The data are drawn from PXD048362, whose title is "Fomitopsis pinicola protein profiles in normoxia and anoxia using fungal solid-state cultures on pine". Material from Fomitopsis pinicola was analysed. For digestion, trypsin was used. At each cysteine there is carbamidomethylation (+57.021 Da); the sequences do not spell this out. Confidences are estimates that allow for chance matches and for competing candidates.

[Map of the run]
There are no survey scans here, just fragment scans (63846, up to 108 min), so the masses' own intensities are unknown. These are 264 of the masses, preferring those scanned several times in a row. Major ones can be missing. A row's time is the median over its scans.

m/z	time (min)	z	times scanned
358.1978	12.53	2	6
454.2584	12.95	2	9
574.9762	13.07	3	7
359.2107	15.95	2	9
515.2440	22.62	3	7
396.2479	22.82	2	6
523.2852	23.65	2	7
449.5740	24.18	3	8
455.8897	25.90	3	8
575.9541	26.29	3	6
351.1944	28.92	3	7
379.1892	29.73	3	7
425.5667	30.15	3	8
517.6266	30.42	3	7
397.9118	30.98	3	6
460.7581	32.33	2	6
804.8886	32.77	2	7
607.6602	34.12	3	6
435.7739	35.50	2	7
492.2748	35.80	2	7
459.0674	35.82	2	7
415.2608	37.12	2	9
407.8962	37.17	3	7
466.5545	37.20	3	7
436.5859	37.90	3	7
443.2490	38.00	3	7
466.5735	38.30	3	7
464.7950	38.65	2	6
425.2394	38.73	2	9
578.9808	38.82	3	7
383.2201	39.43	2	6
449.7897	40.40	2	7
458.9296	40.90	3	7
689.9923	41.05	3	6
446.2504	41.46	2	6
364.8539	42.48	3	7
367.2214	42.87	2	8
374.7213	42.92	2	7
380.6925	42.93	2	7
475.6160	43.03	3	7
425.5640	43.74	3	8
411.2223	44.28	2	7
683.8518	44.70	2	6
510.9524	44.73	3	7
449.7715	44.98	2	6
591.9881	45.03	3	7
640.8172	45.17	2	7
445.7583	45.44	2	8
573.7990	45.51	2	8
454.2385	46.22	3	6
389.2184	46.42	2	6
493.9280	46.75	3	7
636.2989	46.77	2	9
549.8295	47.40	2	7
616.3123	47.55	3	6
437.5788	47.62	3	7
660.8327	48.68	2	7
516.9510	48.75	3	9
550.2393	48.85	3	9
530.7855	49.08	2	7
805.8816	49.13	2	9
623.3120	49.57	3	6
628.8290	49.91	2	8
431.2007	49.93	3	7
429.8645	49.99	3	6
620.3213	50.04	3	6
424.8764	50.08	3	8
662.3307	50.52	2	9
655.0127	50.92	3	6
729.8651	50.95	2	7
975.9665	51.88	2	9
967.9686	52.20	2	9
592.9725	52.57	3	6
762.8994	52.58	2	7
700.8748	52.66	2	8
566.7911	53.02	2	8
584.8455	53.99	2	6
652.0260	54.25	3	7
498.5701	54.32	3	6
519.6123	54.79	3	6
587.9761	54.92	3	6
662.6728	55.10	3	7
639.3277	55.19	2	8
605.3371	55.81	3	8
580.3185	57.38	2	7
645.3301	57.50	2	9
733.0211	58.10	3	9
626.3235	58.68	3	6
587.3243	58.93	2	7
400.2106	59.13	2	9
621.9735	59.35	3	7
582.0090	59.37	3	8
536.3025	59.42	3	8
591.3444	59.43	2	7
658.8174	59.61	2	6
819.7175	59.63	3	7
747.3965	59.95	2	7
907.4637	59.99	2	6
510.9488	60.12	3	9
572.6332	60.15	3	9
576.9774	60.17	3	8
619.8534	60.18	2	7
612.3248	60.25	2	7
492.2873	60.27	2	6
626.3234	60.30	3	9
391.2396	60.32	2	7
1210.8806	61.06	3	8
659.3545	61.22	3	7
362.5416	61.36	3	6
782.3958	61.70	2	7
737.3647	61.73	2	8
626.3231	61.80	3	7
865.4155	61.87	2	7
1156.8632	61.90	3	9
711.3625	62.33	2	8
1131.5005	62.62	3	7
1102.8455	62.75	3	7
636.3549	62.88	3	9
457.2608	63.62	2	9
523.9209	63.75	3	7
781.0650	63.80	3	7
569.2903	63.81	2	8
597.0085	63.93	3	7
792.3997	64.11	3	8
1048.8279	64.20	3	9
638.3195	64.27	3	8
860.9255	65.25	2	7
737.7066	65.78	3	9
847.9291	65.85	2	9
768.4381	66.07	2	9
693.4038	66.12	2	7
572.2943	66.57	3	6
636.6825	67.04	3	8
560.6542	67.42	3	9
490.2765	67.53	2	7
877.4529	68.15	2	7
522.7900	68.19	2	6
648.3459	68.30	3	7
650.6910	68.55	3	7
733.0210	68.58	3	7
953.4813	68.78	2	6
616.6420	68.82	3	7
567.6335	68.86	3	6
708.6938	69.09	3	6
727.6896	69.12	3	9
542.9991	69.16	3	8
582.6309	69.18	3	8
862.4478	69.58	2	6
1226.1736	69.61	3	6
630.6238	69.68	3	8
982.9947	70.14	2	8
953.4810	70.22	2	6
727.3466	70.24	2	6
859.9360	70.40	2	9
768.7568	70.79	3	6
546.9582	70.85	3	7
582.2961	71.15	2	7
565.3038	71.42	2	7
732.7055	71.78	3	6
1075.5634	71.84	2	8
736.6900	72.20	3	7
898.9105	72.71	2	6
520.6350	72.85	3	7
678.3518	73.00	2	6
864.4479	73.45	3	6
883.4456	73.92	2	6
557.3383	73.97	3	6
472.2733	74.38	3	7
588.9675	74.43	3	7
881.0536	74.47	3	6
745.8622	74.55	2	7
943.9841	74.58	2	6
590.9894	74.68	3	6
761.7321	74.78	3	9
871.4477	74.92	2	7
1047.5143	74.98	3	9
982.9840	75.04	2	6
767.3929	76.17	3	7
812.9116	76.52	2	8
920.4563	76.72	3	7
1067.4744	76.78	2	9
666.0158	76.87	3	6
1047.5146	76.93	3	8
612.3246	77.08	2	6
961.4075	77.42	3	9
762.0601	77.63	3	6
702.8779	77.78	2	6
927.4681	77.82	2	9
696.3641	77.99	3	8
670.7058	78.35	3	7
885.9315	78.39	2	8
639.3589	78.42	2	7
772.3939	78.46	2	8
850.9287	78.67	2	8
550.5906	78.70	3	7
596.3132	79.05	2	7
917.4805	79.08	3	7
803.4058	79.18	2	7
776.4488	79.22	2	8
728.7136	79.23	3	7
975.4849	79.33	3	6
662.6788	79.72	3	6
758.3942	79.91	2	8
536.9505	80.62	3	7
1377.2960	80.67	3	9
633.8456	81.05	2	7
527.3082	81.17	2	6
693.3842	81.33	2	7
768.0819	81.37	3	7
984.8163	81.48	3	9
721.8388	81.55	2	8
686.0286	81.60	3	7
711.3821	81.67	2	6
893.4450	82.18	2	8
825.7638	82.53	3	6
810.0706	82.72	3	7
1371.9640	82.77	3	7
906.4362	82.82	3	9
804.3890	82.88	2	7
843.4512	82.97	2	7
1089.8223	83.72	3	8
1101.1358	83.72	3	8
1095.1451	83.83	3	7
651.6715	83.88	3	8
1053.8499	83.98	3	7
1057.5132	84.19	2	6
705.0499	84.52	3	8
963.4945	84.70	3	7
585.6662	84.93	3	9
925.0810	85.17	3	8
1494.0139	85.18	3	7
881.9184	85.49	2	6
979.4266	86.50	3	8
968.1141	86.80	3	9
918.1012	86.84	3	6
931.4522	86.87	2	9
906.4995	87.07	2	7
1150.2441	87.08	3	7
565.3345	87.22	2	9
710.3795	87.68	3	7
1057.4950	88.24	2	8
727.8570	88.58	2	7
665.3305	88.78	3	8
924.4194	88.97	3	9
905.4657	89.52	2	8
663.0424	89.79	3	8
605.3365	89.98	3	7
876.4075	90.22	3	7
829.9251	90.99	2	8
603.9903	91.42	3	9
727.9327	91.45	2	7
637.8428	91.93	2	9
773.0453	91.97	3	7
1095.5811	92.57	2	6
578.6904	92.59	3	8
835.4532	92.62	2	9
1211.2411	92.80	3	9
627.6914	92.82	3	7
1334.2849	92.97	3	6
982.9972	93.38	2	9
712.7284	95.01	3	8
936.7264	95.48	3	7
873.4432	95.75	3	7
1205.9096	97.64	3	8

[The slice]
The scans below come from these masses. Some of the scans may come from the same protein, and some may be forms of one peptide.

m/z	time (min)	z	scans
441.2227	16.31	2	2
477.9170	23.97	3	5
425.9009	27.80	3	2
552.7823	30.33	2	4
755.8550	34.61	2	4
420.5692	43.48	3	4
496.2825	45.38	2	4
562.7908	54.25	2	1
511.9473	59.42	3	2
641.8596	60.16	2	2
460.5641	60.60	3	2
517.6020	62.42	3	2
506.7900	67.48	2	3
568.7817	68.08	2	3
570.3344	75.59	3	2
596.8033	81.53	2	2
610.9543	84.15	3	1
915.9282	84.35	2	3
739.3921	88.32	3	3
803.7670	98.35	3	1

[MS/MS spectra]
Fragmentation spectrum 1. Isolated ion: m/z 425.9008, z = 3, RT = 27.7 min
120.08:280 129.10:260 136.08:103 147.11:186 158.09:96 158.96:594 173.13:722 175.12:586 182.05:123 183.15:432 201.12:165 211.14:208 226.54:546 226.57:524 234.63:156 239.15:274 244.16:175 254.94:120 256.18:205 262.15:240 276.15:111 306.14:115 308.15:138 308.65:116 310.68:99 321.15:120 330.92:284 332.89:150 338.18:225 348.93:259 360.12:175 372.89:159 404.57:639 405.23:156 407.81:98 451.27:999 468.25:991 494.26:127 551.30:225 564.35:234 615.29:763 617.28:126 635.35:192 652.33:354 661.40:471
Candidates:
* VRPDM[+15.9949]PIIYR	0.99
Fragment ions:
120.08 280 b2-NH3²⁺
129.10 260 ?
136.08 103 immonium Y
147.11 186 ?
158.09 96 y1-NH3
158.96 594 ?
173.13 722 ?
175.12 586 y1
182.05 123 ?
183.15 432 int PI-CO
201.12 165 ?
211.14 208 int PI
226.54 546 ?
226.57 524 ?
234.63 156 b4²⁺
239.15 274 b2-NH3
244.16 175 ?
254.94 120 ?
256.18 205 b2
262.15 240 ?
276.15 111 ?
306.14 115 ?
308.15 138 b5²⁺
308.65 116 ?
310.68 99 ?
321.15 120 y2-NH3
330.92 284 ?
332.89 150 ?
338.18 225 y2
348.93 259 ?
360.12 175 int PDM[+15.9949]
372.89 159 ?
404.57 639 parent-CH4SO³⁺
405.23 156 ?
407.81 98 ?
451.27 999 y3
468.25 991 b4
494.26 127 ?
551.30 225 b9²⁺
564.35 234 y4
615.29 763 b5
617.28 126 ?
635.35 192 ?
652.33 354 ?
661.40 471 y5

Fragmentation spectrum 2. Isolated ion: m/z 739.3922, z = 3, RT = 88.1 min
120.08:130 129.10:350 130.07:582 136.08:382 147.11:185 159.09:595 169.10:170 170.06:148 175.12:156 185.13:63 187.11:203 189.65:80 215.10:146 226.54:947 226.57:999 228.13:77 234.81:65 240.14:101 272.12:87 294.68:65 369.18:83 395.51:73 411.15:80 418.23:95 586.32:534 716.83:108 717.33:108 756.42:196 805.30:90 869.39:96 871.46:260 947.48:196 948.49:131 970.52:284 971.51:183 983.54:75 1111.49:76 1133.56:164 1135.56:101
Candidates:
* IKEDYALNWLVDGLPAAEAK	0.90
Fragment ions:
120.08 130 ?
129.10 350 y1-H2O
130.07 582 ?
136.08 382 immonium Y
147.11 185 y1
159.09 595 immonium W
169.10 170 ?
170.06 148 ?
175.12 156 ?
185.13 63 ?
187.11 203 ?
189.65 80 ?
215.10 146 ?
226.54 947 ?
226.57 999 ?
228.13 77 ?
234.81 65 ?
240.14 101 int PAA
272.12 87 int VDG
294.68 65 ?
369.18 83 int PAAE
395.51 73 ?
411.15 80 ?
418.23 95 y4
586.32 534 y6
716.83 108 ?
717.33 108 ?
756.42 196 y8
805.30 90 ?
869.39 96 ?
871.46 260 y9
947.48 196 b8
948.49 131 ?
970.52 284 y10
971.51 183 ?
983.54 75 ?
1111.49 76 ?
1133.56 164 b9
1135.56 101 ?

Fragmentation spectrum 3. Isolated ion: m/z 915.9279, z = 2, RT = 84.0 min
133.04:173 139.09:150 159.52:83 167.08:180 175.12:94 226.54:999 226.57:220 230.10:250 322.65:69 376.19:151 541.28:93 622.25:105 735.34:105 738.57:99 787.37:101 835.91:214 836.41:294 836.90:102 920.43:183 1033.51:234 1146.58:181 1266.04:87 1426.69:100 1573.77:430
Candidates:
* CPPSDQLLNALMDNSR	0.99
Fragment ions:
133.04 173 a1
139.09 150 ?
159.52 83 ?
167.08 180 ?
175.12 94 y1
226.54 999 ?
226.57 220 ?
230.10 250 a2
322.65 69 ?
376.19 151 y3
541.28 93 ?
622.25 105 y5
735.34 105 y6
738.57 99 ?
787.37 101 y14²⁺
835.91 214 y15²⁺
836.41 294 y15²⁺ 13C
836.90 102 ?
920.43 183 y8
1033.51 234 y9
1146.58 181 y10
1266.04 87 ?
1426.69 100 ?
1573.77 430 y14

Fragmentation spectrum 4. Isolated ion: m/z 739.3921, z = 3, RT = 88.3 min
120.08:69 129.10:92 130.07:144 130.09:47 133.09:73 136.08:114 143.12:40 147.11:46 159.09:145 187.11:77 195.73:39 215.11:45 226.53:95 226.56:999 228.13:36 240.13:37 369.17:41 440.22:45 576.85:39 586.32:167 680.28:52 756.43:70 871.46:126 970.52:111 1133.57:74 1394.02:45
Same precursor as scan 2 and at about the same time. Recurring here: that scan's b9, y1, y6, y8, y9 and y10.
Candidates:
* IKEDYALNWLVDGLPAAEAK	0.90
Fragment ions:
120.08 69 ?
129.10 92 y1-H2O
130.07 144 ?
130.09 47 y1-NH3
133.09 73 ?
136.08 114 immonium Y
143.12 40 ?
147.11 46 y1
159.09 145 immonium W
187.11 77 ?
195.73 39 ?
215.11 45 ?
226.53 95 ?
226.56 999 ?
228.13 36 ?
240.13 37 int PAA
369.17 41 ?
440.22 45 int PAAEA
576.85 39 ?
586.32 167 y6
680.28 52 ?
756.43 70 y8
871.46 126 y9
970.52 111 y10
1133.57 74 b9
1394.02 45 ?

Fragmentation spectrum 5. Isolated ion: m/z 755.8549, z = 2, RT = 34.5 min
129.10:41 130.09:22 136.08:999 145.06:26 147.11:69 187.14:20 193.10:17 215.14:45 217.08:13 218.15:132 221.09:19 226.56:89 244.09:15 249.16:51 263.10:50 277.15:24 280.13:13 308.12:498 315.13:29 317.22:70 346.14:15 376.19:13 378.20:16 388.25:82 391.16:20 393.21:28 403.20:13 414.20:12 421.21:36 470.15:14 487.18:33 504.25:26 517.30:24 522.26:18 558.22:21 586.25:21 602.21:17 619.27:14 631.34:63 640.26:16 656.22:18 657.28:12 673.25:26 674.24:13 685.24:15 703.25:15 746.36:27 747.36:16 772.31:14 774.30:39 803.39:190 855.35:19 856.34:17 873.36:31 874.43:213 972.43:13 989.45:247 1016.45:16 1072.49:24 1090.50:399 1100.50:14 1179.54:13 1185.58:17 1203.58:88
Candidates:
* SGYLTDAGDNEAVAK	0.99
Fragment ions:
129.10 41 y1-H2O
130.09 22 y1-NH3
136.08 999 immonium Y
145.06 26 b2
147.11 69 y1
187.14 20 int LT-CO
193.10 17 int GY-CO
215.14 45 int LT
217.08 13 int TD
218.15 132 y2
221.09 19 int GY
226.56 89 ?
244.09 15 int NE
249.16 51 int YL-CO
263.10 50 ?
277.15 24 int YL
280.13 13 a3
308.12 498 b3
315.13 29 int NEA
317.22 70 y3
346.14 15 ?
376.19 13 ?
378.20 16 int YLT
388.25 82 y4
391.16 20 ?
393.21 28 a4
403.20 13 b4-H2O
414.20 12 int NEAV
421.21 36 b4
470.15 14 ?
487.18 33 ?
504.25 26 b5-H2O
517.30 24 y5
522.26 18 ?
558.22 21 ?
586.25 21 ?
602.21 17 ?
619.27 14 b6-H2O
631.34 63 y6
640.26 16 ?
656.22 18 ?
657.28 12 ?
673.25 26 ?
674.24 13 ?
685.24 15 ?
703.25 15 ?
746.36 27 y7
747.36 16 ?
772.31 14 ?
774.30 39 ?
803.39 190 y8
855.35 19 ?
856.34 17 ?
873.36 31 ?
874.43 213 y9
972.43 13 y10-NH3
989.45 247 y10
1016.45 16 ?
1072.49 24 y11-H2O
1090.50 399 y11
1100.50 14 ?
1179.54 13 ?
1185.58 17 y12-H2O
1203.58 88 y12

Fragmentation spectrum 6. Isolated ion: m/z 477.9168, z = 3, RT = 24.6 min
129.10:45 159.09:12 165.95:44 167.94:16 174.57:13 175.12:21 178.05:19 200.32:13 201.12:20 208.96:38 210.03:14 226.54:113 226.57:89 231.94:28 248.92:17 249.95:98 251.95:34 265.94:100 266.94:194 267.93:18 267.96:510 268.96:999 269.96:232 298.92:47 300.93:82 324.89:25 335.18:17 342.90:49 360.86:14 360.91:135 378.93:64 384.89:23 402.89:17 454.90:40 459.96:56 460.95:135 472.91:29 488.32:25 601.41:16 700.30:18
Candidates: unassigned

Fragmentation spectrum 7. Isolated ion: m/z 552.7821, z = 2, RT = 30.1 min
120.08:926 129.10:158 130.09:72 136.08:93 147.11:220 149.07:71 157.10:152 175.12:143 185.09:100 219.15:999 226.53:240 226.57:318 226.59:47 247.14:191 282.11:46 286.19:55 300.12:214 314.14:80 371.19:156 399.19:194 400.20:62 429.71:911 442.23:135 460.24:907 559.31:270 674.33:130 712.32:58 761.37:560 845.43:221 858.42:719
Candidates:
* FVPSDVPSEK	0.99
Fragment ions:
120.08 926 immonium F
129.10 158 y1-H2O
130.09 72 y1-NH3
136.08 93 ?
147.11 220 y1
149.07 71 ?
157.10 152 int PS-CO
175.12 143 ?
185.09 100 int PS
219.15 999 a2
226.53 240 ?
226.57 318 ?
226.59 47 ?
247.14 191 b2
282.11 46 int PSD-H2O
286.19 55 ?
300.12 214 int PSD
314.14 80 int PSE
371.19 156 ?
399.19 194 int VPSD
400.20 62 ?
429.71 911 y8²⁺
442.23 135 y4-H2O
460.24 907 y4
559.31 270 y5
674.33 130 y6
712.32 58 ?
761.37 560 y7
845.43 221 ?
858.42 719 y8

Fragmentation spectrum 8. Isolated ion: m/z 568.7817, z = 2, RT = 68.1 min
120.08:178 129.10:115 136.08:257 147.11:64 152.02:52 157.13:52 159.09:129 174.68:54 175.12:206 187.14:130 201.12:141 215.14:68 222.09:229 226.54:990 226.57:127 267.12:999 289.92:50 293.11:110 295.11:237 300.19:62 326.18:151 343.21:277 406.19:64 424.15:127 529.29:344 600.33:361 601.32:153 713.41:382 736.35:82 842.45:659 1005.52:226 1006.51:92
Candidates:
* MYELAWPAR	0.99
Fragment ions:
120.08 178 ?
129.10 115 ?
136.08 257 immonium Y
147.11 64 ?
152.02 52 ?
157.13 52 ?
159.09 129 immonium W
174.68 54 ?
175.12 206 y1
187.14 130 ?
201.12 141 ?
215.14 68 ?
222.09 229 ?
226.54 990 ?
226.57 127 ?
267.12 999 a2
289.92 50 ?
293.11 110 int YE
295.11 237 b2
300.19 62 ?
326.18 151 y3-NH3
343.21 277 y3
406.19 64 ?
424.15 127 b3
529.29 344 y4
600.33 361 y5
601.32 153 ?
713.41 382 y6
736.35 82 ?
842.45 659 y7
1005.52 226 y8
1006.51 92 ?

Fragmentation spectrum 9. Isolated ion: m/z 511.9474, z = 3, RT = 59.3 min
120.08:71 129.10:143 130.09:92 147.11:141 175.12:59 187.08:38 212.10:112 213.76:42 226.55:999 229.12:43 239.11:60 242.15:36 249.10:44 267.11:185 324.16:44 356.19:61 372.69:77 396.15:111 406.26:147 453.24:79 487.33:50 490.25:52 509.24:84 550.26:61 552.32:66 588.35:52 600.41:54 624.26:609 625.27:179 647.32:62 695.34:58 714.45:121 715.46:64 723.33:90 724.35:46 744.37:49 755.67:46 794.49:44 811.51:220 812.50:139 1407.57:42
Candidates:
* HEELDVPNLQVIK	0.99
Fragment ions:
120.08 71 ?
129.10 143 y1-H2O
130.09 92 y1-NH3
147.11 141 y1
175.12 59 ?
187.08 38 ?
212.10 112 int PN
213.76 42 ?
226.55 999 ?
229.12 43 int LD
239.11 60 a2
242.15 36 int LQ
249.10 44 b2-H2O
267.11 185 b2
324.16 44 ?
356.19 61 int NLQ
372.69 77 ?
396.15 111 b3
406.26 147 y7²⁺
453.24 79 ?
487.33 50 y4
490.25 52 ?
509.24 84 b4
550.26 61 ?
552.32 66 int PNLQV
588.35 52 ?
600.41 54 y5
624.26 609 b5
625.27 179 ?
647.32 62 ?
695.34 58 a6
714.45 121 y6
715.46 64 ?
723.33 90 b6
724.35 46 ?
744.37 49 ?
755.67 46 ?
794.49 44 ?
811.51 220 y7
812.50 139 ?
1407.57 42 ?

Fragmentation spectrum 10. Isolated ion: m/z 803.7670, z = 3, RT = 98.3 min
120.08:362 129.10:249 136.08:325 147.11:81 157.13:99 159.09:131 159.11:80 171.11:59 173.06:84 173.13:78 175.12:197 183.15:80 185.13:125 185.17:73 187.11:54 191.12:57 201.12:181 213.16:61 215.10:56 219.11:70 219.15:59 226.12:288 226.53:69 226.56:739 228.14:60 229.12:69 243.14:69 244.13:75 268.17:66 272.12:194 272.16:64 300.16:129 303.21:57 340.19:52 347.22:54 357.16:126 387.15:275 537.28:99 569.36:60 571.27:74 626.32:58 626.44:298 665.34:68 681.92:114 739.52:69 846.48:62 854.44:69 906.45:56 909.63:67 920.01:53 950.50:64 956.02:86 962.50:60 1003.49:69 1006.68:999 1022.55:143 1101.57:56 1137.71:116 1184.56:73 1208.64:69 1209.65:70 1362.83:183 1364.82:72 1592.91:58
Candidates:
* DGVDIAFVDDPQMPGLIPLIKR	0.99
Fragment ions:
120.08 362 immonium F
129.10 249 ?
136.08 325 ?
147.11 81 ?
157.13 99 int IA-CO
159.09 131 ?
159.11 80 ?
171.11 59 int GL
173.06 84 b2
173.13 78 ?
175.12 197 y1
183.15 80 ?
185.13 125 int IA
185.17 73 ?
187.11 54 int VD-CO
191.12 57 int AF-CO
201.12 181 int DI-CO
213.16 61 ?
215.10 56 int VD
219.11 70 int AF
219.15 59 ?
226.12 288 int PQ
226.53 69 ?
226.56 739 ?
228.14 60 ?
229.12 69 int DI
243.14 69 ?
244.13 75 a3
268.17 66 int PGL
272.12 194 b3
272.16 64 ?
300.16 129 int DIA
303.21 57 y2
340.19 52 ?
347.22 54 ?
357.16 126 int PQM
387.15 275 b4
537.28 99 ?
569.36 60 y10²⁺
571.27 74 b6
626.32 58 ?
626.44 298 y5
665.34 68 ?
681.92 114 y12²⁺
739.52 69 y6
846.48 62 y15²⁺
854.44 69 ?
906.45 56 ?
909.63 67 y8
920.01 53 y16²⁺
950.50 64 ?
956.02 86 ?
962.50 60 ?
1003.49 69 ?
1006.68 999 y9
1022.55 143 ?
1101.57 56 ?
1137.71 116 y10
1184.56 73 ?
1208.64 69 ?
1209.65 70 ?
1362.83 183 y12
1364.82 72 ?
1592.91 58 ?

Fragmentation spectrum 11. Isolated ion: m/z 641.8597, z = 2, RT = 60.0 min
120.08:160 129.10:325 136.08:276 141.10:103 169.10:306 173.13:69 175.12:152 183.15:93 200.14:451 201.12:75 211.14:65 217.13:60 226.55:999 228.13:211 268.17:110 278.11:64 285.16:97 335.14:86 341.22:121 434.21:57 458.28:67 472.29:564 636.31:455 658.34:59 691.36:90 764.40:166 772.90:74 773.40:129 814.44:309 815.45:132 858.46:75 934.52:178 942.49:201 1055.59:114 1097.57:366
Candidates:
* NILQGVADPSLR	0.99
Fragment ions:
120.08 160 ?
129.10 325 ?
136.08 276 ?
141.10 103 ?
169.10 306 ?
173.13 69 ?
175.12 152 y1
183.15 93 ?
200.14 451 a2
201.12 75 ?
211.14 65 ?
217.13 60 ?
226.55 999 ?
228.13 211 b2
268.17 110 ?
278.11 64 ?
285.16 97 int QGV
335.14 86 ?
341.22 121 b3
434.21 57 ?
458.28 67 ?
472.29 564 y4
636.31 455 ?
658.34 59 y6
691.36 90 ?
764.40 166 ?
772.90 74 ?
773.40 129 ?
814.44 309 y8
815.45 132 ?
858.46 75 ?
934.52 178 ?
942.49 201 y9
1055.59 114 y10
1097.57 366 ?

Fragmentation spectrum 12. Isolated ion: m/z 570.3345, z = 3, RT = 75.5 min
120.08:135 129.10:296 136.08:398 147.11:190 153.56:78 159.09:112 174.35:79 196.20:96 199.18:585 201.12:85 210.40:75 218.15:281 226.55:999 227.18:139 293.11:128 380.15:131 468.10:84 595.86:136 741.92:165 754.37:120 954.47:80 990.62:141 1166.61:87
Candidates:
* IIYESLFKEGVLVAK	0.90
Fragment ions:
120.08 135 immonium F
129.10 296 y1-H2O
136.08 398 immonium Y
147.11 190 y1
153.56 78 ?
159.09 112 ?
174.35 79 ?
196.20 96 ?
199.18 585 a2
201.12 85 y2-NH3
210.40 75 ?
218.15 281 y2
226.55 999 ?
227.18 139 b2
293.11 128 int YE
380.15 131 int YES
468.10 84 ?
595.86 136 y11²⁺
741.92 165 y13²⁺
754.37 120 ?
954.47 80 ?
990.62 141 y9
1166.61 87 ?

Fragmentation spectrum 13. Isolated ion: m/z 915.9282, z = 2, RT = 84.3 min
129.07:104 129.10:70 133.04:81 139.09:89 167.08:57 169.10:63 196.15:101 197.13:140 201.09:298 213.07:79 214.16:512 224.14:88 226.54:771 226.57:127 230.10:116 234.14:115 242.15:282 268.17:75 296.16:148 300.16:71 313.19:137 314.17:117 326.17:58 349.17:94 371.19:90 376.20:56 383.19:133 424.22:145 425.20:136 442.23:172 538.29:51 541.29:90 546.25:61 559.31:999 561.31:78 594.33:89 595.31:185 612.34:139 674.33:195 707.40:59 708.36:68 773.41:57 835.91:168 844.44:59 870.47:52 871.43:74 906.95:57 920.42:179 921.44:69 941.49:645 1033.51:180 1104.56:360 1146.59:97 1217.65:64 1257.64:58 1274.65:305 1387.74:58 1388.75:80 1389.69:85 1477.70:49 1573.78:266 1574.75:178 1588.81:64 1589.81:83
Same precursor as scan 3 and at about the same time. Recurring here: scan 3's y3, y8, y9, y10, y14 and y15²⁺.
Candidates:
* CPPSDQLLNALMDNSR	0.99
Fragment ions:
129.07 104 ?
129.10 70 ?
133.04 81 a1
139.09 89 ?
167.08 57 ?
169.10 63 ?
196.15 101 ?
197.13 140 ?
201.09 298 ?
213.07 79 ?
214.16 512 ?
224.14 88 ?
226.54 771 ?
226.57 127 ?
230.10 116 a2
234.14 115 ?
242.15 282 ?
268.17 75 ?
296.16 148 ?
300.16 71 ?
313.19 137 ?
314.17 117 ?
326.17 58 ?
349.17 94 ?
371.19 90 ?
376.20 56 y3
383.19 133 ?
424.22 145 ?
425.20 136 ?
442.23 172 ?
538.29 51 ?
541.29 90 ?
546.25 61 ?
559.31 999 ?
561.31 78 ?
594.33 89 ?
595.31 185 ?
612.34 139 ?
674.33 195 ?
707.40 59 ?
708.36 68 ?
773.41 57 ?
835.91 168 y15²⁺
844.44 59 ?
870.47 52 ?
871.43 74 ?
906.95 57 ?
920.42 179 y8
921.44 69 ?
941.49 645 ?
1033.51 180 y9
1104.56 360 ?
1146.59 97 y10
1217.65 64 ?
1257.64 58 y11-NH3
1274.65 305 y11
1387.74 58 ?
1388.75 80 ?
1389.69 85 y12
1477.70 49 ?
1573.78 266 y14
1574.75 178 ?
1588.81 64 ?
1589.81 83 ?
Probable second peptide in the scan: QIAELGIYPAVDPLDSK (2+, m/z 914.99): 234.14: y2; 242.15: b2; 313.19: b3; 349.17: y3; 442.23: b4; 559.31: y5; 612.34: b6; 674.33: y6; 844.44: y8; 941.49: y9; 1104.56: y10; 1217.65: y11

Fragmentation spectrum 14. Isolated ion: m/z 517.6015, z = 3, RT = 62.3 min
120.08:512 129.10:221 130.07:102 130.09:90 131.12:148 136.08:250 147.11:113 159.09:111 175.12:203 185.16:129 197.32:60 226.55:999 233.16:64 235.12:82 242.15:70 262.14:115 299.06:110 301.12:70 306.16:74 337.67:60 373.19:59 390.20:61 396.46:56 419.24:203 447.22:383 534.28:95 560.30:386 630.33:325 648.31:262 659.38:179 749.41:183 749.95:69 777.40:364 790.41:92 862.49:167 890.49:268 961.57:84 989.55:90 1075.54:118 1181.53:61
Candidates:
* LQPHGAWLNDLMR	0.99
Fragment ions:
120.08 512 ?
129.10 221 ?
130.07 102 ?
130.09 90 ?
131.12 148 ?
136.08 250 ?
147.11 113 ?
159.09 111 immonium W
175.12 203 y1
185.16 129 ?
197.32 60 ?
226.55 999 ?
233.16 64 ?
235.12 82 ?
242.15 70 b2
262.14 115 ?
299.06 110 ?
301.12 70 ?
306.16 74 y2
337.67 60 ?
373.19 59 ?
390.20 61 ?
396.46 56 ?
419.24 203 y3
447.22 383 ?
534.28 95 y4
560.30 386 ?
630.33 325 ?
648.31 262 y5
659.38 179 ?
749.41 183 ?
749.95 69 ?
777.40 364 ?
790.41 92 b7
862.49 167 ?
890.49 268 ?
961.57 84 ?
989.55 90 ?
1075.54 118 y9
1181.53 61 ?
Probable second peptide in the scan: RPYGVGFLVIGQDK (3+, m/z 516.96): 147.11: y1; 262.14: y2; 390.20: y3; 447.22: y4; 560.30: y5; 630.33: b6; 659.38: y6; 777.40: b7; 890.49: b8

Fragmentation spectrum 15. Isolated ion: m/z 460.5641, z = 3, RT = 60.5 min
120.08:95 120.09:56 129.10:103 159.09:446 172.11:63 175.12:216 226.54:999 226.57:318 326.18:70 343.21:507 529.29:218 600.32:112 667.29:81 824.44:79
Against scan 8, the neutral mass is about 243.12 Da heavier. The peaks in common include scan 8's y1, y3, y4 and y5.
Candidates:
* DKMYELAWPAR	0.99
Fragment ions:
120.08 95 ?
120.09 56 ?
129.10 103 ?
159.09 446 immonium W
172.11 63 y3²⁺
175.12 216 y1
226.54 999 ?
226.57 318 ?
326.18 70 y3-NH3
343.21 507 y3
529.29 218 y4
600.32 112 y5
667.29 81 ?
824.44 79 y7-H2O

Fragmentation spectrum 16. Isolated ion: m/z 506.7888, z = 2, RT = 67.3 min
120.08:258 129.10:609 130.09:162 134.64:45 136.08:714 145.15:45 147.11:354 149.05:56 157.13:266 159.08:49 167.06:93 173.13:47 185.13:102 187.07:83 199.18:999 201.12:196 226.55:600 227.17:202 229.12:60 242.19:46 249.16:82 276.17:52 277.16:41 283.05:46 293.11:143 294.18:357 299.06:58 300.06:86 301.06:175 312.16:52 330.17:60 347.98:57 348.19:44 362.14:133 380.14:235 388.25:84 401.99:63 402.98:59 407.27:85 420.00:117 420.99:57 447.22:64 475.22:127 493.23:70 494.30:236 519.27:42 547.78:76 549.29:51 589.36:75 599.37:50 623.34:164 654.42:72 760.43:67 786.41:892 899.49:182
Candidates:
* IIYESLFK	0.99
Fragment ions:
120.08 258 immonium F
129.10 609 y1-H2O
130.09 162 y1-NH3
134.64 45 ?
136.08 714 immonium Y
145.15 45 ?
147.11 354 y1
149.05 56 ?
157.13 266 ?
159.08 49 ?
167.06 93 ?
173.13 47 int SL-CO
185.13 102 ?
187.07 83 ?
199.18 999 a2
201.12 196 int SL
226.55 600 ?
227.17 202 b2
229.12 60 ?
242.19 46 ?
249.16 82 ?
276.17 52 y2-H2O
277.16 41 y2-NH3
283.05 46 ?
293.11 143 int YE
294.18 357 y2
299.06 58 ?
300.06 86 ?
301.06 175 ?
312.16 52 int ESL-H2O
330.17 60 int ESL
347.98 57 ?
348.19 44 int SLF
362.14 133 int YES-H2O
380.14 235 int YES
388.25 84 ?
401.99 63 ?
402.98 59 ?
407.27 85 y3
420.00 117 ?
420.99 57 ?
447.22 64 ?
475.22 127 ?
493.23 70 int IYES
494.30 236 y4
519.27 42 ?
547.78 76 ?
549.29 51 ?
589.36 75 ?
599.37 50 ?
623.34 164 y5
654.42 72 ?
760.43 67 ?
786.41 892 y6
899.49 182 y7

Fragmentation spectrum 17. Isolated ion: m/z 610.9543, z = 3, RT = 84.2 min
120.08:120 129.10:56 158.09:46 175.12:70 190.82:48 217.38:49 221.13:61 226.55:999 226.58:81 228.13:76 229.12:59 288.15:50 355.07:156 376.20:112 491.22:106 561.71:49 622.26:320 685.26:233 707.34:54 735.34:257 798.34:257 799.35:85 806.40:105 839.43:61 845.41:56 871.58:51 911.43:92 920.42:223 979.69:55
The same neutral mass as scan 3, at another charge and at about the same time. Recurring here: scan 3's y1, y3, y5, y6 and y8.
Candidates:
* CPPSDQLLNALMDNSR	0.99
Fragment ions:
120.08 120 ?
129.10 56 ?
158.09 46 y1-NH3
175.12 70 y1
190.82 48 ?
217.38 49 ?
221.13 61 ?
226.55 999 ?
226.58 81 ?
228.13 76 int LN
229.12 59 ?
288.15 50 ?
355.07 156 ?
376.20 112 y3
491.22 106 y4
561.71 49 ?
622.26 320 y5
685.26 233 b6
707.34 54 ?
735.34 257 y6
798.34 257 b7
799.35 85 ?
806.40 105 y7
839.43 61 ?
845.41 56 ?
871.58 51 ?
911.43 92 b8
920.42 223 y8
979.69 55 ?

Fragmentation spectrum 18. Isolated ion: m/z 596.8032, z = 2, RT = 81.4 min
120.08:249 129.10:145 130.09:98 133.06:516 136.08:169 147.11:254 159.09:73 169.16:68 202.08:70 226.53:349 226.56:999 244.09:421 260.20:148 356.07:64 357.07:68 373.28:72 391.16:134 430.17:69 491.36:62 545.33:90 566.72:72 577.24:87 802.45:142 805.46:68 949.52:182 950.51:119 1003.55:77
Candidates:
* DQFDQWILK	0.99
Fragment ions:
120.08 249 immonium F
129.10 145 y1-H2O
130.09 98 y1-NH3
133.06 516 ?
136.08 169 ?
147.11 254 y1
159.09 73 immonium W
169.16 68 ?
202.08 70 ?
226.53 349 ?
226.56 999 ?
244.09 421 b2
260.20 148 y2
356.07 64 ?
357.07 68 ?
373.28 72 y3
391.16 134 b3
430.17 69 int DQW
491.36 62 ?
545.33 90 ?
566.72 72 ?
577.24 87 ?
802.45 142 y6
805.46 68 ?
949.52 182 y7
950.51 119 ?
1003.55 77 ?

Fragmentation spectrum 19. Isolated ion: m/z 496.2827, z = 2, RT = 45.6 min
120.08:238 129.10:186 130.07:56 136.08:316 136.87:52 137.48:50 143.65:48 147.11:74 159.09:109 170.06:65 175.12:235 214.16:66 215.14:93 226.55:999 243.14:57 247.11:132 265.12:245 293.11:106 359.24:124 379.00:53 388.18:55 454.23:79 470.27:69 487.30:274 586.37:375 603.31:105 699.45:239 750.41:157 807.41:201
Candidates:
* EYIVQIAR	0.99
Fragment ions:
120.08 238 ?
129.10 186 ?
130.07 56 ?
136.08 316 immonium Y
136.87 52 ?
137.48 50 ?
143.65 48 ?
147.11 74 ?
159.09 109 ?
170.06 65 ?
175.12 235 y1
214.16 66 ?
215.14 93 ?
226.55 999 ?
243.14 57 ?
247.11 132 ?
265.12 245 a2
293.11 106 b2
359.24 124 y3
379.00 53 ?
388.18 55 ?
454.23 79 ?
470.27 69 y4-NH3
487.30 274 y4
586.37 375 y5
603.31 105 ?
699.45 239 y6
750.41 157 ?
807.41 201 ?

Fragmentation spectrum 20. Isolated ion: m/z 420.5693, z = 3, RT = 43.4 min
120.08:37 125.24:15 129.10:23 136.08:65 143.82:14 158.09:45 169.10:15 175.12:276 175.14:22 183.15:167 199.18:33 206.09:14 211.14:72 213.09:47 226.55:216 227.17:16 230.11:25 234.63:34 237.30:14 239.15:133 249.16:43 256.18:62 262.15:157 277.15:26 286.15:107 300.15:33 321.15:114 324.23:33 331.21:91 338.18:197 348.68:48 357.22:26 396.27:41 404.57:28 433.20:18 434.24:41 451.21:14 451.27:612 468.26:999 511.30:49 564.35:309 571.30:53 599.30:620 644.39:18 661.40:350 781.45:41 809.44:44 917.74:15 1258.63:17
Relative to scan 1, this peptide measures about 15.99 Da lighter. The peaks in common include that scan's b2, b4, b4²⁺, y1, y2, y3, y4 and y5. Shifted by that mass, divided by the ion's charge: scan 1's b5 to 599.30, b5²⁺ to 300.15.
Candidates:
* VRPDMPIIYR	0.99
Fragment ions:
120.08 37 b2-NH3²⁺
125.24 15 ?
129.10 23 ?
136.08 65 immonium Y
143.82 14 ?
158.09 45 y1-NH3
169.10 15 ?
175.12 276 y1
175.14 22 ?
183.15 167 int PI-CO
199.18 33 int II-CO
206.09 14 ?
211.14 72 int PI
213.09 47 int PD
226.55 216 ?
227.17 16 int II
230.11 25 ?
234.63 34 b4²⁺
237.30 14 ?
239.15 133 b2-NH3
249.16 43 int IY-CO
256.18 62 b2
262.15 157 ?
277.15 26 int IY
286.15 107 ?
300.15 33 b5²⁺
321.15 114 y2-NH3
324.23 33 int PII
331.21 91 y5²⁺
338.18 197 y2
348.68 48 b6²⁺
357.22 26 ?
396.27 41 ?
404.57 28 ?
433.20 18 ?
434.24 41 y3-NH3
451.21 14 ?
451.27 612 y3
468.26 999 b4
511.30 49 ?
564.35 309 y4
571.30 53 a5
599.30 620 b5
644.39 18 ?
661.40 350 y5
781.45 41 ?
809.44 44 b7
917.74 15 ?
1258.63 17 ?

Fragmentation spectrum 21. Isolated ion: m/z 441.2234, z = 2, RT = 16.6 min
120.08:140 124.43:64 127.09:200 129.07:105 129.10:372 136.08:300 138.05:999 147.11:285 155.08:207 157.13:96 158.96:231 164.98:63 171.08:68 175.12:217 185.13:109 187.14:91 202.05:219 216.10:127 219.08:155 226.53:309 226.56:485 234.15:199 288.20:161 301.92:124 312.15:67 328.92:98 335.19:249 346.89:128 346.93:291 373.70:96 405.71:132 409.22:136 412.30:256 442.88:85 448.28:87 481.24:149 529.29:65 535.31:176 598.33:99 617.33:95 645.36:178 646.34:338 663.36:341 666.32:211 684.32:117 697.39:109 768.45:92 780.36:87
Candidates:
* AM[+15.9949]QSLTSK	0.99
Fragment ions:
120.08 140 ?
124.43 64 ?
127.09 200 ?
129.07 105 ?
129.10 372 y1-H2O
136.08 300 ?
138.05 999 ?
147.11 285 y1
155.08 207 b2-CH4SO
157.13 96 ?
158.96 231 ?
164.98 63 ?
171.08 68 ?
175.12 217 ?
185.13 109 ?
187.14 91 ?
202.05 219 ?
216.10 127 ?
219.08 155 b2
226.53 309 ?
226.56 485 ?
234.15 199 y2
288.20 161 ?
301.92 124 ?
312.15 67 ?
328.92 98 ?
335.19 249 y3
346.89 128 ?
346.93 291 ?
373.70 96 ?
405.71 132 y7²⁺
409.22 136 parent-CH4SO²⁺
412.30 256 ?
442.88 85 ?
448.28 87 y4
481.24 149 ?
529.29 65 ?
535.31 176 y5
598.33 99 ?
617.33 95 ?
645.36 178 y6-H2O
646.34 338 y6-NH3
663.36 341 y6
666.32 211 ?
684.32 117 ?
697.39 109 ?
768.45 92 ?
780.36 87 ?

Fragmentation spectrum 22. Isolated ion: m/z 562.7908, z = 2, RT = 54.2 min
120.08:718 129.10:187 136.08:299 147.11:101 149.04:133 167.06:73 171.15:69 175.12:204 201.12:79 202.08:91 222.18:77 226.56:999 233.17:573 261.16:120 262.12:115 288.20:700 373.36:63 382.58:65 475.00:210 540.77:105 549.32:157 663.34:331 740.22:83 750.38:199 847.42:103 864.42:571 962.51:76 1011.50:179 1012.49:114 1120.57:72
Candidates:
* IFNSPYDIR	0.99
Fragment ions:
120.08 718 immonium F
129.10 187 ?
136.08 299 immonium Y
147.11 101 ?
149.04 133 ?
167.06 73 ?
171.15 69 ?
175.12 204 y1
201.12 79 ?
202.08 91 int NS
222.18 77 ?
226.56 999 ?
233.17 573 a2
261.16 120 b2
262.12 115 int FN
288.20 700 y2
373.36 63 ?
382.58 65 ?
475.00 210 ?
540.77 105 ?
549.32 157 ?
663.34 331 y5
740.22 83 ?
750.38 199 y6
847.42 103 ?
864.42 571 y7
962.51 76 ?
1011.50 179 y8
1012.49 114 ?
1120.57 72 ?

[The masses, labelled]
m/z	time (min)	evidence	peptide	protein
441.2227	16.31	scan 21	AM[+15.9949]QSLTSK	40S ribosomal protein S10 (A0A165PAV8)
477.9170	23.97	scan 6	not assigned	-
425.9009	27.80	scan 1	VRPDM[+15.9949]PIIYR	Uncharacterized protein (S8FP49)
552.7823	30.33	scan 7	FVPSDVPSEK	Uncharacterized protein (S8FP49)
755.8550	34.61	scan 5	SGYLTDAGDNEAVAK	Uncharacterized protein (S8FP49)
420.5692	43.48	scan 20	VRPDMPIIYR	Uncharacterized protein (S8FP49)
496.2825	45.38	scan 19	EYIVQIAR	Uncharacterized protein (S8FP49)
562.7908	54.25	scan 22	IFNSPYDIR	Transmembrane 9 superfamily member (S8G442)
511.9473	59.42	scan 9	HEELDVPNLQVIK	40S ribosomal protein S10 (A0A165PAV8)
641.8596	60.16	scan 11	NILQGVADPSLR	Uncharacterized protein (S8FP49)
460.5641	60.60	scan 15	DKMYELAWPAR	Uncharacterized protein (S8FP49)
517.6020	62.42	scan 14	LQPHGAWLNDLMR	Uncharacterized protein (S8FP49)
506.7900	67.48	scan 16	IIYESLFK	40S ribosomal protein S10 (A0A165PAV8)
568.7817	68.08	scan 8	MYELAWPAR	Uncharacterized protein (S8FP49)
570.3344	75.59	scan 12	IIYESLFKEGVLVAK	40S ribosomal protein S10 (A0A165PAV8)
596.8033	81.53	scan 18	DQFDQWILK	Uncharacterized protein (S8FP49)
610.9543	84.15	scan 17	CPPSDQLLNALMDNSR	Uncharacterized protein (S8FP49)
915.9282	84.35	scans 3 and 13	CPPSDQLLNALMDNSR	Uncharacterized protein (S8FP49)
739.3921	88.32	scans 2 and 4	IKEDYALNWLVDGLPAAEAK	Transmembrane 9 superfamily member (S8G442)
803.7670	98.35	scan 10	DGVDIAFVDDPQMPGLIPLIKR	Uncharacterized protein (S8FP49)

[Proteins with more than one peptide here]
- Scans 1, 3, 5, 7, 8, 10, 11, 13, 14, 15, 17, 18, 19 and 20: 11 peptides of Uncharacterized protein (FOMPIDRAFT_161733, S8FP49, Fomitopsis schrenkii). These scans cover residues 325-336, 343-351, 366-397, 439-448, 485-503, 576-591, 633-647 and 697-709 of its 732 residues.
- Scans 2, 4 and 22: 2 peptides of Transmembrane 9 superfamily member (FOMPIDRAFT_136826, S8G442, Fomitopsis schrenkii). These scans cover residues 98-106 and 134-153 of its 634 residues.
- Scans 9, 12, 16 and 21: 4 peptides of 40S ribosomal protein S10 (DAEQUDRAFT_712700, A0A165PAV8, Daedalea quercina). These scans cover residues 10-24 and 32-52 of its 145 residues.